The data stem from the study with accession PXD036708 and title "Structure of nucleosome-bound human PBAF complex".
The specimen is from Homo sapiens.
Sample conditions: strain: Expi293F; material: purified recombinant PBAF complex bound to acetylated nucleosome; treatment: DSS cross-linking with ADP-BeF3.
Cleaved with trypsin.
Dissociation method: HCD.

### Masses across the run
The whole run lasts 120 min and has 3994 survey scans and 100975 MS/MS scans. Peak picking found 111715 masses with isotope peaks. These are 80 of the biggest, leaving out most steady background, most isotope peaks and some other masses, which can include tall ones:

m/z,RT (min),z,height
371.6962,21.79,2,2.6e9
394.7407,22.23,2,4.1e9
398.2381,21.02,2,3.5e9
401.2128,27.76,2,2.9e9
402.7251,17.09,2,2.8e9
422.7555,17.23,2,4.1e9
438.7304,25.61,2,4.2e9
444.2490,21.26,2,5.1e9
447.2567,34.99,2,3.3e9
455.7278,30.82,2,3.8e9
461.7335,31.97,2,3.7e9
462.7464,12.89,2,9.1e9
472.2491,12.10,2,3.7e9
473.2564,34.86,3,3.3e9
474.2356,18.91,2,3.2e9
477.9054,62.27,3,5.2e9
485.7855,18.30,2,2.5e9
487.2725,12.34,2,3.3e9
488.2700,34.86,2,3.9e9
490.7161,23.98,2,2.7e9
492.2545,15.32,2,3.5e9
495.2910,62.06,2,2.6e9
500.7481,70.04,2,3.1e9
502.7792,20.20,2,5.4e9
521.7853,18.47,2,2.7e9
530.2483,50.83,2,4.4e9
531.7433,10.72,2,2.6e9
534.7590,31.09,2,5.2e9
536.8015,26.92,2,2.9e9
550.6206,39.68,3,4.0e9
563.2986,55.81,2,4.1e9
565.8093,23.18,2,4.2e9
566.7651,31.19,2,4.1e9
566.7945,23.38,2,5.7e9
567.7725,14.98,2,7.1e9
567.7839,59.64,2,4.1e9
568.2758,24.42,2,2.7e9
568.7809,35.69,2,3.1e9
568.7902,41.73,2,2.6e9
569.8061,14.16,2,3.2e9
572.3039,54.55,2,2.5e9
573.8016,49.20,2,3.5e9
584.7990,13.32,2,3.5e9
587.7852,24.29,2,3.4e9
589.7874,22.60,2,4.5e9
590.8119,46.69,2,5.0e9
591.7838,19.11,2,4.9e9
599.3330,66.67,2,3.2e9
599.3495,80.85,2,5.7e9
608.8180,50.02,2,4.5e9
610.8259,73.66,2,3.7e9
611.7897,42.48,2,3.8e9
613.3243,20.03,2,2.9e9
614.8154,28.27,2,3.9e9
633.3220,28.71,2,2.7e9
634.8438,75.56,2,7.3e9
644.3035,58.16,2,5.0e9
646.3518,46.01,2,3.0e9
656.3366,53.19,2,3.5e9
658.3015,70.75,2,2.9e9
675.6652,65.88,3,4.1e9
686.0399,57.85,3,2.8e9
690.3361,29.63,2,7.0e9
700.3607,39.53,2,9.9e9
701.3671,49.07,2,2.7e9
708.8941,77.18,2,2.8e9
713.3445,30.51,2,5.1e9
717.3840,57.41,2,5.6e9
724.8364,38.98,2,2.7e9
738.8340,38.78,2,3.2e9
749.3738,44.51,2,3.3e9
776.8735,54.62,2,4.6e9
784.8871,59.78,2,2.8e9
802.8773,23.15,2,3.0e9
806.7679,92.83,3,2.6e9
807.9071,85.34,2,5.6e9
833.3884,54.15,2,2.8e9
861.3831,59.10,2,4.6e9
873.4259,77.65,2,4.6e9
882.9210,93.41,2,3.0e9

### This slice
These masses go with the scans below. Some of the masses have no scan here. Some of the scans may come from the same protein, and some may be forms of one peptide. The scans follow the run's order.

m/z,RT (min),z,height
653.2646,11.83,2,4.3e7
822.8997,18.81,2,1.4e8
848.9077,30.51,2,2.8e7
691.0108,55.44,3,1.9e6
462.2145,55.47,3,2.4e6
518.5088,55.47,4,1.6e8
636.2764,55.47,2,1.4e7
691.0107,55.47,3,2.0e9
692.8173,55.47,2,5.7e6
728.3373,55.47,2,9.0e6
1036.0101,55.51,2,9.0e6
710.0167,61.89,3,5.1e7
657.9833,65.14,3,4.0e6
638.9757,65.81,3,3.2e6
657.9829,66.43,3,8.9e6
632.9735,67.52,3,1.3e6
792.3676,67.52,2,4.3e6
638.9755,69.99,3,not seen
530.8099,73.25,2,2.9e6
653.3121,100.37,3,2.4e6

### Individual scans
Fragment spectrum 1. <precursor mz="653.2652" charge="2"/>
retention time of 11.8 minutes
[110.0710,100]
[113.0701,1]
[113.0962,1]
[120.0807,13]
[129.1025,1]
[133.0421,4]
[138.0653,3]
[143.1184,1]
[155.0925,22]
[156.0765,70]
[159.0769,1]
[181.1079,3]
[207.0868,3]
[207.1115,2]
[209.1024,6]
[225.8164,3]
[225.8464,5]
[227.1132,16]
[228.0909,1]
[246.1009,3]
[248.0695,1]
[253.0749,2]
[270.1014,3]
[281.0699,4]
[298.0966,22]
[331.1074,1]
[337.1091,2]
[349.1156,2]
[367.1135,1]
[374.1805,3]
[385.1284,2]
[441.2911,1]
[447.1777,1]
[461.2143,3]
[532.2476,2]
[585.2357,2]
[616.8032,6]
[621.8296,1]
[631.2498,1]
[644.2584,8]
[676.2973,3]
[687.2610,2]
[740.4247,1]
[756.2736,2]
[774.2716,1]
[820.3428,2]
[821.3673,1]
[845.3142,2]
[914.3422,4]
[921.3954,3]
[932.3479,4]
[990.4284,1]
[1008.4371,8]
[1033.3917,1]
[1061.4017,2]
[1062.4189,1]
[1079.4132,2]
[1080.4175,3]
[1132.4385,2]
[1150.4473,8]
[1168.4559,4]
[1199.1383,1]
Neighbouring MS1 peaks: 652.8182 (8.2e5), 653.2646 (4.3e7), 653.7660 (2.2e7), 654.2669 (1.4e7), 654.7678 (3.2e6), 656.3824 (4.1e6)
Ion assignments:
- y1, 156.0765
- y2, 227.1132
- y3, 374.1805
- y4, 461.2143
- y5, 532.2476
- y7, 676.2973
- y9, 820.3428
- y10, 921.3954
- y11, 1008.4371
- y12, 1168.4559
- b2, 298.0966
- b3, 385.1284
- b7, 687.2610
- b8, 774.2716
- b9, 845.3142
- b10, 932.3479
- b11, 1079.4132
- b12, 1150.4473
- y1-18, 138.0653
- y2-18, 209.1024
- y11-18, 990.4284
- b3-18, 367.1135
- b8-18, 756.2736
- b10-18, 914.3422
- b11-18, 1061.4017
- b12-18, 1132.4385
- a2, 270.1014
- precursor-18^2, 644.2584
- int TG, 159.0769
- int C[Carbamidomethyl]S, 248.0695
- int C[Carbamidomethyl]ST-18, 331.1074
- int C[Carbamidomethyl]ST, 349.1156
- H immonium, 110.0710
- F immonium, 120.0807
- C(cam) immonium, 133.0421
Candidate peptides:
1. HC[Carbamidomethyl]STGSGSASFAH, probability 0.99

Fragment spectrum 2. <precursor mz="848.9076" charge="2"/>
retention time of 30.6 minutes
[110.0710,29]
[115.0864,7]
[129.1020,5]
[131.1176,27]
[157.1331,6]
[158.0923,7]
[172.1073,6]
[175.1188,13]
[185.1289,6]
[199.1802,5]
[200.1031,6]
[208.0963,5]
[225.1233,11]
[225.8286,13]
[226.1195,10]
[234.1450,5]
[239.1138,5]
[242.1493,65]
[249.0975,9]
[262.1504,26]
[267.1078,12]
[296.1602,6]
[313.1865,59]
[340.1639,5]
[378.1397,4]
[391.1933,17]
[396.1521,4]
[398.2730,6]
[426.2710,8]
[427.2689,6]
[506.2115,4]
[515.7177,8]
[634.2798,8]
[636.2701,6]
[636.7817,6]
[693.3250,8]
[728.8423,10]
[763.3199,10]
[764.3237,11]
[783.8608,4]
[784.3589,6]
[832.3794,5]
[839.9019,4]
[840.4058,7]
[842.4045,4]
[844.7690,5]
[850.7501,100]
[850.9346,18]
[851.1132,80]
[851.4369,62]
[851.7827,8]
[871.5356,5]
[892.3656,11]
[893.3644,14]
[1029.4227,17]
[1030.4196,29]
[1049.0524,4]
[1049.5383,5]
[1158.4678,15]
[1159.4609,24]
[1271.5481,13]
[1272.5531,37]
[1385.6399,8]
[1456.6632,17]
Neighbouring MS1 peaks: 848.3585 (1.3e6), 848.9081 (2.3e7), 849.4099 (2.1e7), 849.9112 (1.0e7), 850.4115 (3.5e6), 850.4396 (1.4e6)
Ion assignments:
- y1, 175.1188
- y2, 262.1504
- y3, 391.1933
- y5, 634.2798
- y6, 763.3199
- y7, 892.3656
- y8, 1029.4227
- y9, 1158.4678
- y10, 1271.5481
- b2, 242.1493
- b3, 313.1865
- b4, 426.2710
- y1-17, 158.0923
- y13-17^2, 783.8608
- b2-17, 225.1233
- b3-17, 296.1602
- a4, 398.2730
- precursor-18^2, 839.9019
- int EHE-18, 378.1397
- int EHE, 396.1521
- H immonium, 110.0710
- y13-17^2 iso1, 784.3589
- precursor-18^2 iso1, 840.4058
Candidate peptides:
1. LQAILEHEEQDESR, probability 0.99

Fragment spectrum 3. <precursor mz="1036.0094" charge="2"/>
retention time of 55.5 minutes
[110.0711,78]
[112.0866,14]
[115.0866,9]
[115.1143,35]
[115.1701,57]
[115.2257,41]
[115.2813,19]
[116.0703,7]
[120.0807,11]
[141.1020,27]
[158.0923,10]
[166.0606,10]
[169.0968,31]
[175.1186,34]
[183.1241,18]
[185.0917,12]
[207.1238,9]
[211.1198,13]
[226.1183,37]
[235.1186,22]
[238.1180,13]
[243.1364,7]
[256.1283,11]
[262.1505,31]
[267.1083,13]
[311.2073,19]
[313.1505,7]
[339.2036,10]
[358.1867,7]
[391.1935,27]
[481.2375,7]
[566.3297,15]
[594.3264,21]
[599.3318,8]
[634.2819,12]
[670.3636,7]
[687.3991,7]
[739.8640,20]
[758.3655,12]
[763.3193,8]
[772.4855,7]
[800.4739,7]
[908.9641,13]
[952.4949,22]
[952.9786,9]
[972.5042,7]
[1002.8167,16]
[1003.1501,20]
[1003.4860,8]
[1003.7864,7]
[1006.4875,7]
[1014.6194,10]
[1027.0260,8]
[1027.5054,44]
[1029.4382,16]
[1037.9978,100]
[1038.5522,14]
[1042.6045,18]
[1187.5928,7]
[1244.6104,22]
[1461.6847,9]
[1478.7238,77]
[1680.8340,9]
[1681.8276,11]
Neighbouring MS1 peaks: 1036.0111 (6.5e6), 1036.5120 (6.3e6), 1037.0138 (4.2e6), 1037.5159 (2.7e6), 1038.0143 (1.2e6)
Compared with scan 2, this peptide measures about 374.20 Da heavier. The peaks in common include that scan's y1, y2, y3, y5, y6 and y8. Moved by the same mass: scan 2's b3 to 687.3991 (b6 here), b4 to 800.4739 (b7 here).
Ion assignments:
- y1, 175.1186
- y2, 262.1505
- y3, 391.1935
- y5, 634.2819
- y6, 763.3193
- y8, 1029.4382
- b6, 687.3991
- b7, 800.4739
- b9, 1042.6045
- b14, 1680.8340
- y1-17, 158.0923
- b2-17, 211.1198
- b3-17, 358.1867
- b5-17, 599.3318
- b6-17, 670.3636
- a7, 772.4855
- precursor-17^2, 1027.5054
- H immonium, 110.0711
- R-17 immonium, 112.0866
- F immonium, 120.0807
- b14 iso1, 1681.8276
Candidate peptides:
1. RAFLQAILEHEEQDESR, probability 0.99

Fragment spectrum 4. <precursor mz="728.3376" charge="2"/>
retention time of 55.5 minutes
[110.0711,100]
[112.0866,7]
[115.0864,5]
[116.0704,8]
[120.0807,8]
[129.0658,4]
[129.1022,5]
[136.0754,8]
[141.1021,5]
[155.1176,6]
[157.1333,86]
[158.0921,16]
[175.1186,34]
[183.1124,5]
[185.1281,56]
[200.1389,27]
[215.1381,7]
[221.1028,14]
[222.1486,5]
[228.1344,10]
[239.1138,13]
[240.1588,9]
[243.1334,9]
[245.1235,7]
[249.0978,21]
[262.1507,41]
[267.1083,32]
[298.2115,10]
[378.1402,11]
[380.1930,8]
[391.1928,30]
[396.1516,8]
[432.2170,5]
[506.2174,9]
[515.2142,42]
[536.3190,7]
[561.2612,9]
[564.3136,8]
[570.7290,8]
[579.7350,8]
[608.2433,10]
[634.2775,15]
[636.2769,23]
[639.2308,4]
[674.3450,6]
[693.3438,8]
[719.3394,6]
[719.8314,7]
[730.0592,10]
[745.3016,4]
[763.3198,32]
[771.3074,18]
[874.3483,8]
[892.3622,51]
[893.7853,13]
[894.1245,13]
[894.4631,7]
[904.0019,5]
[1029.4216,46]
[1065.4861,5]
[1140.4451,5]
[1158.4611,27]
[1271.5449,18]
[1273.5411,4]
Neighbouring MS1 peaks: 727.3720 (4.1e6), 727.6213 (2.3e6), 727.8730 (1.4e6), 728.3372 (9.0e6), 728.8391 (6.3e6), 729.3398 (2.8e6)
Relative to scan 2, the neutral mass is about 241.14 Da lighter. Recurring here: that scan's y2, y3, y5, y6, y7, y8, y9 and y10. Moved by the same mass: scan 2's b4 to 185.1281 (b2 here).
Ion assignments:
- y1, 175.1186
- y2, 262.1507
- y3, 391.1928
- y4, 506.2174
- y5, 634.2775
- y6, 763.3198
- y7, 892.3622
- y8, 1029.4216
- y8^2, 515.2142
- y9, 1158.4611
- y9^2, 579.7350
- y10, 1271.5449
- y10^2, 636.2769
- b2, 185.1281
- b3, 298.2115
- b5, 564.3136
- b9, 1065.4861
- y1-17, 158.0921
- y2-17, 245.1235
- y7-18, 874.3483
- y9-18, 1140.4451
- y9-18^2, 570.7290
- a2, 157.1333
- a5, 536.3190
- precursor-18^2, 719.3394
- precursor-17^2, 719.8314
- int LE-28, 215.1381
- int EH-28, 239.1138
- int LE, 243.1334
- int EH-18, 249.0978
- int EH, 267.1083
- int EHE-18, 378.1402
- int LEH, 380.1930
- int EHE, 396.1516
- H immonium, 110.0711
- R-17 immonium, 112.0866
Candidate peptides:
1. AILEHEEQDESR, probability 0.99

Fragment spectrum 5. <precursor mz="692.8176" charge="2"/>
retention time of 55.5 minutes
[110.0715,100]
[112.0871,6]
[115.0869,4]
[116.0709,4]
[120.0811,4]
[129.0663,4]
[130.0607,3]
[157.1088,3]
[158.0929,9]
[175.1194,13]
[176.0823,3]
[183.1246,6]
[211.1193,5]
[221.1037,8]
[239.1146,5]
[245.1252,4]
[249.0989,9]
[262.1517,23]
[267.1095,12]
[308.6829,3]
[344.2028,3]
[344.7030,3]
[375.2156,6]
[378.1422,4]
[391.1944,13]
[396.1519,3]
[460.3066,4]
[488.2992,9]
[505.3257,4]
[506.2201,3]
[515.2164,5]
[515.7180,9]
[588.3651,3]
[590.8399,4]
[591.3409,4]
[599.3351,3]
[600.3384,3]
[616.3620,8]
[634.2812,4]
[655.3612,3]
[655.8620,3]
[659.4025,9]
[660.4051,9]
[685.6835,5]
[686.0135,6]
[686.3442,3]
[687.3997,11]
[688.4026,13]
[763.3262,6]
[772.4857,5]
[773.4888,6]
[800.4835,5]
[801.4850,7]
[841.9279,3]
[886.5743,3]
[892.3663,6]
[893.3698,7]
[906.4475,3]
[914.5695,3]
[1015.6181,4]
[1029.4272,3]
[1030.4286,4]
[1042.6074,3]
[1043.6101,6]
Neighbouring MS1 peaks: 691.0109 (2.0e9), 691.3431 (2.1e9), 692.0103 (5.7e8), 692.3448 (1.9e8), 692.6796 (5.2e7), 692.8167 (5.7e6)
Relative to scan 4, this peptide measures about 71.04 Da lighter. The two peak together, so the shorter may have broken off the longer in the ion source. Recurring here: that scan's y2, y3, y4, y5, y6, y7, y8 and y8^2.
Ion assignments:
- y1, 175.1194
- y2, 262.1517
- y3, 391.1944
- y4, 506.2201
- y5, 634.2812
- y6, 763.3262
- y7, 892.3663
- y8, 1029.4272
- y8^2, 515.2164
- y1-18, 157.1088
- y1-17, 158.0929
- y2-17, 245.1252
- int EH-28, 239.1146
- int EH-18, 249.0989
- int EH, 267.1095
- int EHE-18, 378.1422
- int EHE, 396.1519
- H immonium, 110.0715
- R-17 immonium, 112.0871
Candidate peptides:
1. ILEHEEQDESR, probability 0.99

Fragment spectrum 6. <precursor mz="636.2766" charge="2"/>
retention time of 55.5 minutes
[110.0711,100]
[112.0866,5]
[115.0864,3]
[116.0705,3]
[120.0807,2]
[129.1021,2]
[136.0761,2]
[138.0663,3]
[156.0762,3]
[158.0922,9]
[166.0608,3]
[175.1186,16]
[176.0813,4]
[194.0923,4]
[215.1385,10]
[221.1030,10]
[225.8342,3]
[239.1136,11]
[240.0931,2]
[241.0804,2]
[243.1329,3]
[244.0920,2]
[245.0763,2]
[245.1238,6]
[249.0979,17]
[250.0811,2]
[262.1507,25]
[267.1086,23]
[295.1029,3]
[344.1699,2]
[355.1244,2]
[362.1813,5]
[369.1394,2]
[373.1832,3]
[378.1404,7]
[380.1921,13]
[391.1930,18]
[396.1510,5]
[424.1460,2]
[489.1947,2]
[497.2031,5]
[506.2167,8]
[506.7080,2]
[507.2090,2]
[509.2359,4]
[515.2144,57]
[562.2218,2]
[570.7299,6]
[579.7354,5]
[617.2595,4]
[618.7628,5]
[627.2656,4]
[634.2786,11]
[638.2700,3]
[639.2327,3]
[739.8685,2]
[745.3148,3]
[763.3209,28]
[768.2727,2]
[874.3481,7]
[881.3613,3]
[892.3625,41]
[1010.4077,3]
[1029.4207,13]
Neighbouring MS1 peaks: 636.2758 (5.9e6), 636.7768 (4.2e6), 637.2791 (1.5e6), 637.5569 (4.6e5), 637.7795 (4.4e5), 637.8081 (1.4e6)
Relative to scan 5, this peptide measures about 113.08 Da lighter. The two peak together, so the shorter may have broken off the longer in the ion source. Recurring here: scan 5's y2, y3, y4, y5, y6, y7, y8 and y8^2.
Ion assignments:
- y1, 175.1186
- y2, 262.1507
- y3, 391.1930
- y4, 506.2167
- y5, 634.2786
- y6, 763.3209
- y7, 892.3625
- y8, 1029.4207
- y8^2, 515.2144
- y9^2, 579.7354
- b2, 243.1329
- b3, 380.1921
- b4, 509.2359
- b7, 881.3613
- b8, 1010.4077
- y1-17, 158.0922
- y2-17, 245.1238
- y3-18, 373.1832
- y4-17, 489.1947
- y6-18, 745.3148
- y7-18, 874.3481
- y9-18^2, 570.7299
- b3-18, 362.1813
- a2, 215.1385
- precursor-18^2, 627.2656
- int EH-28, 239.1136
- int QD, 244.0920
- int DE, 245.0763
- int EH-18, 249.0979
- int EH, 267.1086
- int EHE-18, 378.1404
- int EHE, 396.1510
- H immonium, 110.0711
- R-17 immonium, 112.0866
Candidate peptides:
1. LEHEEQDESR, probability 0.99

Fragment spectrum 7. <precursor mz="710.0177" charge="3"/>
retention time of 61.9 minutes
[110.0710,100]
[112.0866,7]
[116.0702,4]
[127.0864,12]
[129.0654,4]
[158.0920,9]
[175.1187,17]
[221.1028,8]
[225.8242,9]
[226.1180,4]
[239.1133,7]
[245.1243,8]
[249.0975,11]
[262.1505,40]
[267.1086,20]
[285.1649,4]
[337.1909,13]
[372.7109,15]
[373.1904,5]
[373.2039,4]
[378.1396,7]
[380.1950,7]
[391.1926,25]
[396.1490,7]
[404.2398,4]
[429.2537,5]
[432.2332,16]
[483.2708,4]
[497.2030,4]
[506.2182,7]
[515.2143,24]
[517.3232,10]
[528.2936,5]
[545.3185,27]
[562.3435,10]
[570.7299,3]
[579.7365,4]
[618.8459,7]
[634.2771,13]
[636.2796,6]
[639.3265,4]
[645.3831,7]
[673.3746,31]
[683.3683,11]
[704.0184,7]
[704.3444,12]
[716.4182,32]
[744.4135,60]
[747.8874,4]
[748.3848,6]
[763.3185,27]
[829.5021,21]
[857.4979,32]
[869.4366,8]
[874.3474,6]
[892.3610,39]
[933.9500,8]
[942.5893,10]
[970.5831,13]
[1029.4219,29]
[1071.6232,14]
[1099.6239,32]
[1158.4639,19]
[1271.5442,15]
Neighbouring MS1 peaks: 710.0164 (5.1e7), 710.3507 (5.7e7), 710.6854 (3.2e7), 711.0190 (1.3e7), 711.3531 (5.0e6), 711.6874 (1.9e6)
Against scan 3, the neutral mass is about 57.03 Da heavier. Recurring here: that scan's y1, y2, y3, y5, y6 and y8. Moved by the same mass: scan 3's b6 to 744.4135, b7 to 857.4979, b9 to 1099.6239.
Ion assignments:
- y1, 175.1187
- y2, 262.1505
- y3, 391.1926
- y4, 506.2182
- y5, 634.2771
- y6, 763.3185
- y7, 892.3610
- y8, 1029.4219
- y8^2, 515.2143
- y9, 1158.4639
- y9^2, 579.7365
- y10, 1271.5442
- y10^2, 636.2796
- b2, 285.1649
- b3, 432.2332
- b4, 545.3185
- b5, 673.3746
- b5^2, 337.1909
- b6, 744.4135
- b6^2, 372.7109
- b7, 857.4979
- b7^2, 429.2537
- b8, 970.5831
- b9, 1099.6239
- b10^2, 618.8459
- b11^2, 683.3683
- b12^2, 747.8874
- b14^2, 869.4366
- b15^2, 933.9500
- y1-17, 158.0920
- y2-17, 245.1243
- y7-18, 874.3474
- y9-18^2, 570.7299
- b4-17, 528.2936
- a3, 404.2398
- a4, 517.3232
- a5, 645.3831
- a6, 716.4182
- a7, 829.5021
- a8, 942.5893
- a9, 1071.6232
- precursor-18^3, 704.0184
- precursor-17^3, 704.3444
- int EH-28, 239.1133
- int EH-18, 249.0975
- int EH, 267.1086
- int EHE-18, 378.1396
- int LEH, 380.1950
- int EHE, 396.1490
- H immonium, 110.0710
- R-17 immonium, 112.0866
- b12^2 iso1, 748.3848
Candidate peptides:
1. [Carbamidomethyl]-RAFLQAILEHEEQDESR, probability 0.75

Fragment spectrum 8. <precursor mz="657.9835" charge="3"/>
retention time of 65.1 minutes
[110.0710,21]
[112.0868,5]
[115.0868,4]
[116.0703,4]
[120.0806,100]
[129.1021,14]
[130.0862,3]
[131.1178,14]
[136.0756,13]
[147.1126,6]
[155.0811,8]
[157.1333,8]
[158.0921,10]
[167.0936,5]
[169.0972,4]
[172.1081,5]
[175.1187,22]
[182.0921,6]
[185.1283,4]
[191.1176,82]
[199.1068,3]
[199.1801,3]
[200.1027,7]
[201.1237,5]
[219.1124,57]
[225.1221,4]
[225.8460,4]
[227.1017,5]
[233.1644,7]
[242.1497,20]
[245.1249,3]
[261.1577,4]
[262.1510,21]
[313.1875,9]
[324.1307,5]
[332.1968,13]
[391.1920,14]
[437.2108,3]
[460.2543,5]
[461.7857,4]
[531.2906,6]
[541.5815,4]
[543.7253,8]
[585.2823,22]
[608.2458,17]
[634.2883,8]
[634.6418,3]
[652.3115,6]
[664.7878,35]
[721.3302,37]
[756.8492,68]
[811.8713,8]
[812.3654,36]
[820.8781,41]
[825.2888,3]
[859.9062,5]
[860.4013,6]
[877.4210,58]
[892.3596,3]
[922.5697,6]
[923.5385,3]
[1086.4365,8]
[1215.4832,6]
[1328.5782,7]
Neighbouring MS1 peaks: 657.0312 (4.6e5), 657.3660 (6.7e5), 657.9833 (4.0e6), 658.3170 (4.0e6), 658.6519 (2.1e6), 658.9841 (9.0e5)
Against scan 3, the neutral mass is about 99.08 Da lighter. The peaks in common include scan 3's y1, y2 and y3.
Ion assignments:
- y1, 175.1187
- y2, 262.1510
- y3, 391.1920
- y7, 892.3596
- y8, 1086.4365
- y8^2, 543.7253
- y9, 1215.4832
- y9^2, 608.2458
- y10, 1328.5782
- y10^2, 664.7878
- y11^2, 721.3302
- y12^2, 756.8492
- y13^2, 820.8781
- y14^2, 877.4210
- y14^3, 585.2823
- b2, 219.1124
- b3, 332.1968
- b4, 460.2543
- b5, 531.2906
- y1-17, 158.0921
- y2-17, 245.1249
- y13-18^2, 811.8713
- y13-17^2, 812.3654
- a2, 191.1176
- precursor-17^3, 652.3115
- int AI-28, 157.1333
- int QA-28, 172.1081
- int AI, 185.1283
- int QA, 200.1027
- int FL-28, 233.1644
- int LQ, 242.1497
- int FL, 261.1577
- int LQA, 313.1875
- int EH[Carbamidomethyl], 324.1307
- int LEH[Carbamidomethyl], 437.2108
- H immonium, 110.0710
- R-17 immonium, 112.0868
- F immonium, 120.0806
Candidate peptides:
1. AFLQAILEH[Carbamidomethyl]EEQDESR, probability 0.85

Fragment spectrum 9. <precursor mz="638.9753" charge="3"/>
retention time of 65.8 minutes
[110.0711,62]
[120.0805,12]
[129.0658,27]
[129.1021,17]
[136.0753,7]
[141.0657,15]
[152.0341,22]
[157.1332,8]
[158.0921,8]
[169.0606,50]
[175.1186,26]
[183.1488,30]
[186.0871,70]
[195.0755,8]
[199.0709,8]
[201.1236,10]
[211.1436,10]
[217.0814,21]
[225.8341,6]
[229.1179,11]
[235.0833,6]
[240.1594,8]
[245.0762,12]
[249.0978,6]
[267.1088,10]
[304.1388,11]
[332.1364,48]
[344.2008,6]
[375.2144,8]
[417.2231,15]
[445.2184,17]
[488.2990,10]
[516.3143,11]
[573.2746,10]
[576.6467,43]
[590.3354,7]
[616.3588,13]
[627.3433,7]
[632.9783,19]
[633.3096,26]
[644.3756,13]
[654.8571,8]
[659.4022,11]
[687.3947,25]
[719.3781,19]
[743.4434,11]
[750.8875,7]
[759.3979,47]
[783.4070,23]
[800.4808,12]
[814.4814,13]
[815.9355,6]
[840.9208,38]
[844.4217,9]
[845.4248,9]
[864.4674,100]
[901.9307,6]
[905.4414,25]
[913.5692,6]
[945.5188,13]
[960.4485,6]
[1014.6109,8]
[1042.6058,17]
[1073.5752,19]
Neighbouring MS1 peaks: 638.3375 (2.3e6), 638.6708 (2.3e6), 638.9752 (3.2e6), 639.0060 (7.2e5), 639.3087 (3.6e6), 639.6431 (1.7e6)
Relative to scan 3, this peptide measures about 156.10 Da lighter. Shared peaks include that scan's b6, b7 and b9.
Ion assignments:
- b3, 375.2144
- b4, 488.2990
- b5, 616.3588
- b6, 687.3947
- b6^2, 344.2008
- b7, 800.4808
- b8, 913.5692
- b9, 1042.6058
- b10^2, 590.3354
- b11^2, 654.8571
- b12^2, 719.3781
- b13^2, 783.4070
- b14^2, 840.9208
- b15^2, 905.4414
- y2-18, 217.0814
- a6, 659.4022
- a9, 1014.6109
- precursor-18^3, 632.9783
- precursor-17^3, 633.3096
- H immonium, 110.0711
- F immonium, 120.0805
Candidate peptides:
1. RAFLQAILEHEEQDES, probability 0.99

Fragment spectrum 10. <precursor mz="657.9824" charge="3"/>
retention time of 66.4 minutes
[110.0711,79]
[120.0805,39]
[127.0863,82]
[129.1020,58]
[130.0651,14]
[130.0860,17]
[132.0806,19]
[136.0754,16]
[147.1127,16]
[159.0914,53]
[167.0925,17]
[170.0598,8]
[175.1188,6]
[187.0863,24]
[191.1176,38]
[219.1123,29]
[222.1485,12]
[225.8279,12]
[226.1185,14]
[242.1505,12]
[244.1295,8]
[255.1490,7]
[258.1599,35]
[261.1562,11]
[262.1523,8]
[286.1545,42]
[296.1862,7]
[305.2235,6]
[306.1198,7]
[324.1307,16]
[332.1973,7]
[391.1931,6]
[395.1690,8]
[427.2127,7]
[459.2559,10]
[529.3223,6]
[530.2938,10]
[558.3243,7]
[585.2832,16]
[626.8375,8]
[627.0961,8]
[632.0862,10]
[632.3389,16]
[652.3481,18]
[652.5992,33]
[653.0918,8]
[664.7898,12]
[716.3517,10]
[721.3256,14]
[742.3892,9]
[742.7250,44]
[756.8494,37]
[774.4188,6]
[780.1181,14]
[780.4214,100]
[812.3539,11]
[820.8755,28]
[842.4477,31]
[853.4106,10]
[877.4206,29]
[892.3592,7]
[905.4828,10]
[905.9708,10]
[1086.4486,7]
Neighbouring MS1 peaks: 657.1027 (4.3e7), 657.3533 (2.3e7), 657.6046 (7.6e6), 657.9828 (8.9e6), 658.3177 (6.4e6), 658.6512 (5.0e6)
The same precursor as scan 8. Shared peaks include that scan's y7, y8, y10^2, y11^2, y12^2, y13^2, y14^2 and y14^3.
Ion assignments:
- y1, 175.1188
- y2, 262.1523
- y3, 391.1931
- y7, 892.3592
- y8, 1086.4486
- y10^2, 664.7898
- y11^2, 721.3256
- y12^2, 756.8494
- y13^2, 820.8755
- y14^2, 877.4206
- y14^3, 585.2832
- b2, 219.1123
- b3, 332.1973
- a2, 191.1176
- H immonium, 110.0711
- F immonium, 120.0805
Candidate peptides:
1. AFLQAILEH[Carbamidomethyl]EEQDESR, probability 0.80

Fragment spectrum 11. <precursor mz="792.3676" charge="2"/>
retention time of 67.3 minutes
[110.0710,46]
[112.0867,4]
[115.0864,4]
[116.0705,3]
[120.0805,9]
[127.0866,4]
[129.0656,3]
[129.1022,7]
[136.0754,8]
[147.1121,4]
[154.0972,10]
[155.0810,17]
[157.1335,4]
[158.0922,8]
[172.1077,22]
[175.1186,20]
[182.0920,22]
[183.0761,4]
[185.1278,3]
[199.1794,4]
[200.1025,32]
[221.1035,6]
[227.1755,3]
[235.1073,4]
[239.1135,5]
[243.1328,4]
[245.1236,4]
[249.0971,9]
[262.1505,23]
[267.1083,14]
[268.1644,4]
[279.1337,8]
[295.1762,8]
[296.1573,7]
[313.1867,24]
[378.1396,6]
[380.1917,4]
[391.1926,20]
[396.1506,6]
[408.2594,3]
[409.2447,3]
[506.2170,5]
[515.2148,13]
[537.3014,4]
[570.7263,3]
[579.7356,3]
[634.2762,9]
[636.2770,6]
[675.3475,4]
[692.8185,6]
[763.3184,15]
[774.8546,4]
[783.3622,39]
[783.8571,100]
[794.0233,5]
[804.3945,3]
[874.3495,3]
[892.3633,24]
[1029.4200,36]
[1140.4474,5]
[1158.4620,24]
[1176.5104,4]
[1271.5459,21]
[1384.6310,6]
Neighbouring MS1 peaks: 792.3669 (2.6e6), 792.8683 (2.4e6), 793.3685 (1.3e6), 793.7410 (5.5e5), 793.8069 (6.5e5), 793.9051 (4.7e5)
Against scan 2, this peptide measures about 113.08 Da lighter. The peaks in common include that scan's y2, y3, y5, y6, y7, y8, y9 and y10. Shifted by that mass: that scan's b3 to 200.1025 (b2 here), b4 to 313.1867 (b3 here).
Ion assignments:
- y1, 175.1186
- y2, 262.1505
- y3, 391.1926
- y4, 506.2170
- y5, 634.2762
- y6, 763.3184
- y7, 892.3633
- y8, 1029.4200
- y8^2, 515.2148
- y9, 1158.4620
- y9^2, 579.7356
- y10, 1271.5459
- y10^2, 636.2770
- y11, 1384.6310
- y11^2, 692.8185
- b2, 200.1025
- b3, 313.1867
- y1-17, 158.0922
- y2-17, 245.1236
- y7-18, 874.3495
- y9-18, 1140.4474
- y9-18^2, 570.7263
- b2-18, 182.0920
- b2-17, 183.0761
- b3-18, 295.1762
- b3-17, 296.1573
- b4-18, 408.2594
- b4-17, 409.2447
- b5-18, 537.3014
- b6-17, 675.3475
- b7-17, 804.3945
- b10-17, 1176.5104
- a2, 172.1077
- precursor-18^2, 783.3622
- precursor-17^2, 783.8571
- int AI-28, 157.1335
- int AI, 185.1278
- int IL-28, 199.1794
- int IL, 227.1755
- int EH-28, 239.1135
- int LE, 243.1328
- int EH-18, 249.0971
- int EH, 267.1083
- int EHE-18, 378.1396
- int LEH, 380.1917
- int EHE, 396.1506
- H immonium, 110.0710
- R-17 immonium, 112.0867
Candidate peptides:
1. QAILEHEEQDESR, probability 0.99

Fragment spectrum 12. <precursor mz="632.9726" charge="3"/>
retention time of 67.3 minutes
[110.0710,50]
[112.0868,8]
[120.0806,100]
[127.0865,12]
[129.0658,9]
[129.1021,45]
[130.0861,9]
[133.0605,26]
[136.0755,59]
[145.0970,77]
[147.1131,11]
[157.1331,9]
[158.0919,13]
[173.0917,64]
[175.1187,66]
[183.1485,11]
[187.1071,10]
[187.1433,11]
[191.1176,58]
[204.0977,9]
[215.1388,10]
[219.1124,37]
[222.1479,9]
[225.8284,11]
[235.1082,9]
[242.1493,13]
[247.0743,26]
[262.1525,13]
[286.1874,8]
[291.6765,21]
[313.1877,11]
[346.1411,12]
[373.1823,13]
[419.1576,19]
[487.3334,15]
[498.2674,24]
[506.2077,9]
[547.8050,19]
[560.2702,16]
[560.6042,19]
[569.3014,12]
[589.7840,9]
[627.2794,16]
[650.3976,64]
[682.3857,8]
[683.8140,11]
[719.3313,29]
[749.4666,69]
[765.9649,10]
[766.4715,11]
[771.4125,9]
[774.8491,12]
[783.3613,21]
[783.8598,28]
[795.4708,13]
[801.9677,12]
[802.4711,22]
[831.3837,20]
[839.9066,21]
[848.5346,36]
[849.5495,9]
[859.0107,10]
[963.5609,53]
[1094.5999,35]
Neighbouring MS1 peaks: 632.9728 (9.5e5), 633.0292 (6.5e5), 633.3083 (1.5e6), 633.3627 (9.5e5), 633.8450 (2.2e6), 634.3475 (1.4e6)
Ion assignments:
- y1, 175.1187
- y2, 262.1525
- y3, 373.1823
- y8^2, 506.2077
- y11^2, 683.8140
- y12^2, 719.3313
- y13^2, 783.3613
- y14^2, 839.9066
- y14^3, 560.2702
- b2, 219.1124
- y1-17, 158.0919
- y13-17^2, 774.8491
- y14-17^2, 831.3837
- a2, 191.1176
- int LQA, 313.1877
- H immonium, 110.0710
- R-17 immonium, 112.0868
- F immonium, 120.0806
- y14^3 iso1, 560.6042
- y13^2 iso1, 783.8598
Candidate peptides:
1. AFLQAILEHEEQDE[Dehydrated]SR, probability 0.45
2. AFLQAILEHEEQD[Dehydrated]ESR, probability 0.15
3. AFLQAILEHEE[Dehydrated]QDESR, probability 0.10
4. AFLQAILEHE[Dehydrated]EQDESR, probability 0.10
Localization is not certain.

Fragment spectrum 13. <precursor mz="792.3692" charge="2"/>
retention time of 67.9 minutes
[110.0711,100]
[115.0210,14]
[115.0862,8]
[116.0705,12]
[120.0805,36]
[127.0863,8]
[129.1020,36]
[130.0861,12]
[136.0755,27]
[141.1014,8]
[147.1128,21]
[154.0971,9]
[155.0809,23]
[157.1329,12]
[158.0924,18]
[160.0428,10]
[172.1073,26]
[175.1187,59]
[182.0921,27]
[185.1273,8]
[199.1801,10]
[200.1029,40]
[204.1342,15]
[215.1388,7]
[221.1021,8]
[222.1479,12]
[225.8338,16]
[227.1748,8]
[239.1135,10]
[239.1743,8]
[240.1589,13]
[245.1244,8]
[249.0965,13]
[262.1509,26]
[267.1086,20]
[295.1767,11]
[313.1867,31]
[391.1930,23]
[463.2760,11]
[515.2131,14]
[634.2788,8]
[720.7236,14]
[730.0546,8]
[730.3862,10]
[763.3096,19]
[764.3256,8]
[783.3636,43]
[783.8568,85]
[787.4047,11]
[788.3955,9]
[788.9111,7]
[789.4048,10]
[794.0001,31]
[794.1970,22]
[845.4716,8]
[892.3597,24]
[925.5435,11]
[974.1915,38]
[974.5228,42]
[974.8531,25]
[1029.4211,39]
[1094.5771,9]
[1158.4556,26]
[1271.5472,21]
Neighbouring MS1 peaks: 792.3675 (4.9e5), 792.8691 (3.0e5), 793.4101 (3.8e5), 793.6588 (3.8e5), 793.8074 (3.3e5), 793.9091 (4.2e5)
The same precursor as scan 11. Recurring here: that scan's y2, y3, y5, y7, y8, y8^2, y9 and y10.
Ion assignments:
- y1, 175.1187
- y2, 262.1509
- y3, 391.1930
- y5, 634.2788
- y7, 892.3597
- y8, 1029.4211
- y8^2, 515.2131
- y9, 1158.4556
- y10, 1271.5472
- b2, 200.1029
- b3, 313.1867
- y1-17, 158.0924
- y2-17, 245.1244
- b2-18, 182.0921
- b3-18, 295.1767
- a2, 172.1073
- precursor-18^2, 783.3636
- precursor-17^2, 783.8568
- int AI-28, 157.1329
- int AI, 185.1273
- int IL-28, 199.1801
- int IL, 227.1748
- int EH-28, 239.1135
- int EH-18, 249.0965
- int EH, 267.1086
- H immonium, 110.0711
Candidate peptides:
1. QAILEHEEQDESR, probability 0.99

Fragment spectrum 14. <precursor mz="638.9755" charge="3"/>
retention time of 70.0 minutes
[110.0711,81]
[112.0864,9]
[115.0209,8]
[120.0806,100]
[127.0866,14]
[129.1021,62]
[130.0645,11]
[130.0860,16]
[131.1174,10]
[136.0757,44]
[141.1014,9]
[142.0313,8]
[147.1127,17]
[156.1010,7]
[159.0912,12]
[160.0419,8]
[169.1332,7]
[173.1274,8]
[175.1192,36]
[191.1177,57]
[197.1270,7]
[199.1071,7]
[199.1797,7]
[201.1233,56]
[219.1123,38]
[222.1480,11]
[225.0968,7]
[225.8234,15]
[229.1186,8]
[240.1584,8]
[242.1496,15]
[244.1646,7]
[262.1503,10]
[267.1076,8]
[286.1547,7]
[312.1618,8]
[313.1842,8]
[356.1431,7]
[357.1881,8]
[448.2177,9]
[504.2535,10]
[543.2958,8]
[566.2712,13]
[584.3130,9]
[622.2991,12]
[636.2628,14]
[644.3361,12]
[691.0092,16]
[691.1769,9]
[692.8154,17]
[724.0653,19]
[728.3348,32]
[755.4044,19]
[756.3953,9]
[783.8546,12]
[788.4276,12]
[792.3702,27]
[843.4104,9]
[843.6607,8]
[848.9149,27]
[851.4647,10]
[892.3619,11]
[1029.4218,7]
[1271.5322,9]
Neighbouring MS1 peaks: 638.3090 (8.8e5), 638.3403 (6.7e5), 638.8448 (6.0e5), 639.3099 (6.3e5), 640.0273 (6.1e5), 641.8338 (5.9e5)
Relative to scan 8, the neutral mass is about 57.02 Da lighter. Recurring here: that scan's b2, y1, y2 and y7. Moved by the same mass, divided by the ion's charge: that scan's y8 to 1029.4218, y10 to 1271.5322, y11^2 to 692.8154, y12^2 to 728.3348, y13^2 to 792.3702.
Ion assignments:
- y1, 175.1192
- y2, 262.1503
- y7, 892.3619
- y8, 1029.4218
- y10, 1271.5322
- y11^2, 692.8154
- y12^2, 728.3348
- y13^2, 792.3702
- y14^2, 848.9149
- y14^3, 566.2712
- b2, 219.1123
- y13-17^2, 783.8546
- a2, 191.1177
- int LQ, 242.1496
- int EH, 267.1076
- int LQA, 313.1842
- H immonium, 110.0711
- R-17 immonium, 112.0864
- F immonium, 120.0806
Candidate peptides:
1. AFLQAILEHEEQDESR, probability 0.99

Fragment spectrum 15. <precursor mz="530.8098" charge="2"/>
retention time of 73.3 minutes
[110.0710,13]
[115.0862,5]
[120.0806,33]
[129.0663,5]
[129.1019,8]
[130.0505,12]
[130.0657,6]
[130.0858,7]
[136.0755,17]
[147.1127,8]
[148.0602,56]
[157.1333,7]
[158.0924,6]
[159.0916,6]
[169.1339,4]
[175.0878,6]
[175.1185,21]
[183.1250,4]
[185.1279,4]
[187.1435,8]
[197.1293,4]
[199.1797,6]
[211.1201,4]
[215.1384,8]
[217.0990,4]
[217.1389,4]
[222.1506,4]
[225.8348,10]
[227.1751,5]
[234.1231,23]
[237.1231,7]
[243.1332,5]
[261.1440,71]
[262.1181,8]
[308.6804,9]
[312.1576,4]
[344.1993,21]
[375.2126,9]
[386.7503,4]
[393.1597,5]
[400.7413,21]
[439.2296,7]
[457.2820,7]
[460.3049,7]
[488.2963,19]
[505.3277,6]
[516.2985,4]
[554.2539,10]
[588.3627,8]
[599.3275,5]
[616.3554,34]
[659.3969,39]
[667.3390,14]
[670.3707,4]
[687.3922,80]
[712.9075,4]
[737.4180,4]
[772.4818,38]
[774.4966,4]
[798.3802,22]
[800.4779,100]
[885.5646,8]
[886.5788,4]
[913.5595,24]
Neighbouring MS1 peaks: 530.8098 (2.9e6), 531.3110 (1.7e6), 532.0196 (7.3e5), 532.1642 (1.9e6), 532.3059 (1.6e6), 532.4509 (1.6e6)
Relative to scan 9, the neutral mass is about 854.30 Da lighter. Recurring here: that scan's b3, b4, b5, b6, b6^2, b7 and b8.
Ion assignments:
- y1, 148.0602
- y2, 261.1440
- b3, 375.2126
- b4, 488.2963
- b5, 616.3554
- b5^2, 308.6804
- b6, 687.3922
- b6^2, 344.1993
- b7, 800.4779
- b7^2, 400.7413
- b8, 913.5595
- b8^2, 457.2820
- y1-18, 130.0505
- y2-18, 243.1332
- b2-17, 211.1201
- b5-17, 599.3275
- b6-17, 670.3707
- a4, 460.3049
- a5, 588.3627
- a6, 659.3969
- a7, 772.4818
- a8, 885.5646
- int AI-28, 157.1333
- int AI, 185.1279
- int IL-28, 199.1797
- int IL, 227.1751
- F immonium, 120.0806
Candidate peptides:
1. RAFLQAILE, probability 0.99

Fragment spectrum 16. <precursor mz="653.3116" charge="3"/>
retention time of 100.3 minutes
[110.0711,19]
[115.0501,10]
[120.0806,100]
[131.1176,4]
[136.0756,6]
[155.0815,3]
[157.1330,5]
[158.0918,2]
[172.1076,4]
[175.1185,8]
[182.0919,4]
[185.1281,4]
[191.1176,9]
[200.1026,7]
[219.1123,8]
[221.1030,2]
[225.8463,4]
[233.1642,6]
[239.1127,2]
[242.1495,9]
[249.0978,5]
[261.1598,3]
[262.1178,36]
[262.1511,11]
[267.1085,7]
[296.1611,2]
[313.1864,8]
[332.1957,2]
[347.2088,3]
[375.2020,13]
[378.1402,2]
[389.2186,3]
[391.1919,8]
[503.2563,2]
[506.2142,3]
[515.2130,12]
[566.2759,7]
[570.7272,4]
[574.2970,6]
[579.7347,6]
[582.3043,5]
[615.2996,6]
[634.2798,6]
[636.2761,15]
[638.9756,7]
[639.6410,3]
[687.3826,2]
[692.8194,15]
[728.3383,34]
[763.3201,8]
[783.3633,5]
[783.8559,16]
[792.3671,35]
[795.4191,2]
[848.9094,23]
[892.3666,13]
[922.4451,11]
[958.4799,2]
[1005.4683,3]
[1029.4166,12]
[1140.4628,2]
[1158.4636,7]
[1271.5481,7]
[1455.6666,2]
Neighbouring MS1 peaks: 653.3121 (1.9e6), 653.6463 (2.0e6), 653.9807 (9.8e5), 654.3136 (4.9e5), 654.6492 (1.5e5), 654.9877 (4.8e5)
Compared with scan 8, the neutral mass is about 14.02 Da lighter. Recurring here: scan 8's y1, y2, y3 and y7.
Ion assignments:
- y1, 175.1185
- y2, 262.1511
- y3, 391.1919
- y4, 506.2142
- y5, 634.2798
- y6, 763.3201
- y7, 892.3666
- y8, 1029.4166
- y8^2, 515.2130
- y9, 1158.4636
- y9^2, 579.7347
- y10, 1271.5481
- y10^2, 636.2761
- y11^2, 692.8194
- y12, 1455.6666
- y12^2, 728.3383
- y13^2, 792.3671
- y14^3, 566.2759
- y15^2, 922.4451
- y15^3, 615.2996
- b1, 115.0501
- b2, 262.1178
- b3, 375.2020
- b4, 503.2563
- b5, 574.2970
- b6, 687.3826
- y1-17, 158.0918
- y9-18, 1140.4628
- y9-18^2, 570.7272
- y13-18^2, 783.3633
- y13-17^2, 783.8559
- a3, 347.2088
- int AI-28, 157.1330
- int QA-28, 172.1076
- int AI, 185.1281
- int QA, 200.1026
- int FL-28, 233.1642
- int EH-28, 239.1127
- int LQ, 242.1495
- int EH-18, 249.0978
- int FL, 261.1598
- int EH, 267.1085
- int LQA, 313.1864
- int FLQ, 389.2186
- H immonium, 110.0711
- F immonium, 120.0806
Candidate peptides:
1. [Carbamyl]-AFLQAILEHEEQDESR, probability 0.85

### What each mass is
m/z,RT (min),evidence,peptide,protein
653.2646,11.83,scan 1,HC[Carbamidomethyl]STGSGSASFAH,SMARCA4
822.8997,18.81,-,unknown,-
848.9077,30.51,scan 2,LQAILEHEEQDESR,SMARCA4
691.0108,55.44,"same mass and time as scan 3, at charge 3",RAFLQAILEHEEQDESR,SMARCA4
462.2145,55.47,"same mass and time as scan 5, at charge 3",ILEHEEQDESR,SMARCA4
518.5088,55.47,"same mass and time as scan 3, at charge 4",RAFLQAILEHEEQDESR,SMARCA4
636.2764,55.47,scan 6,LEHEEQDESR,SMARCA4
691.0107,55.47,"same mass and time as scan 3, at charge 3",RAFLQAILEHEEQDESR,SMARCA4
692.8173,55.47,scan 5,ILEHEEQDESR,SMARCA4
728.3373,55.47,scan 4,AILEHEEQDESR,SMARCA4
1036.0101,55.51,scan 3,RAFLQAILEHEEQDESR,SMARCA4
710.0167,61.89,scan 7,[Carbamidomethyl]-RAFLQAILEHEEQDESR (uncertain),"SMARCA4, if the peptide is right"
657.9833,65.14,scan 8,AFLQAILEH[Carbamidomethyl]EEQDESR,SMARCA4
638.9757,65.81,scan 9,RAFLQAILEHEEQDES,SMARCA4
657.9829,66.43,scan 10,AFLQAILEH[Carbamidomethyl]EEQDESR (uncertain),"SMARCA4, if the peptide is right"
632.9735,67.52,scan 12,AFLQAILEHEEQDE[Dehydrated]SR (only a guess),"SMARCA4, if the peptide is right"
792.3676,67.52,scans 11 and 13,QAILEHEEQDESR,SMARCA4
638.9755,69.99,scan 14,AFLQAILEHEEQDESR,SMARCA4
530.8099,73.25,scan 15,RAFLQAILE,SMARCA4 (or a close relative)
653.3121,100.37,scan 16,[Carbamyl]-AFLQAILEHEEQDESR,SMARCA4

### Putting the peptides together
- Scans 1, 2, 3, 4, 5, 6, 8, 9, 11, 13, 14, 15 and 16: 10 peptides of SWI/SNF-related matrix-associated actin-dependent regulator of chromatin subfamily A member 4 (SMARCA4, P51532). These scans cover residues 1244-1273 of its 1647 residues. 1 of the peptides could also come from a close relative. Scans 7, 10 and 12 may belong here too.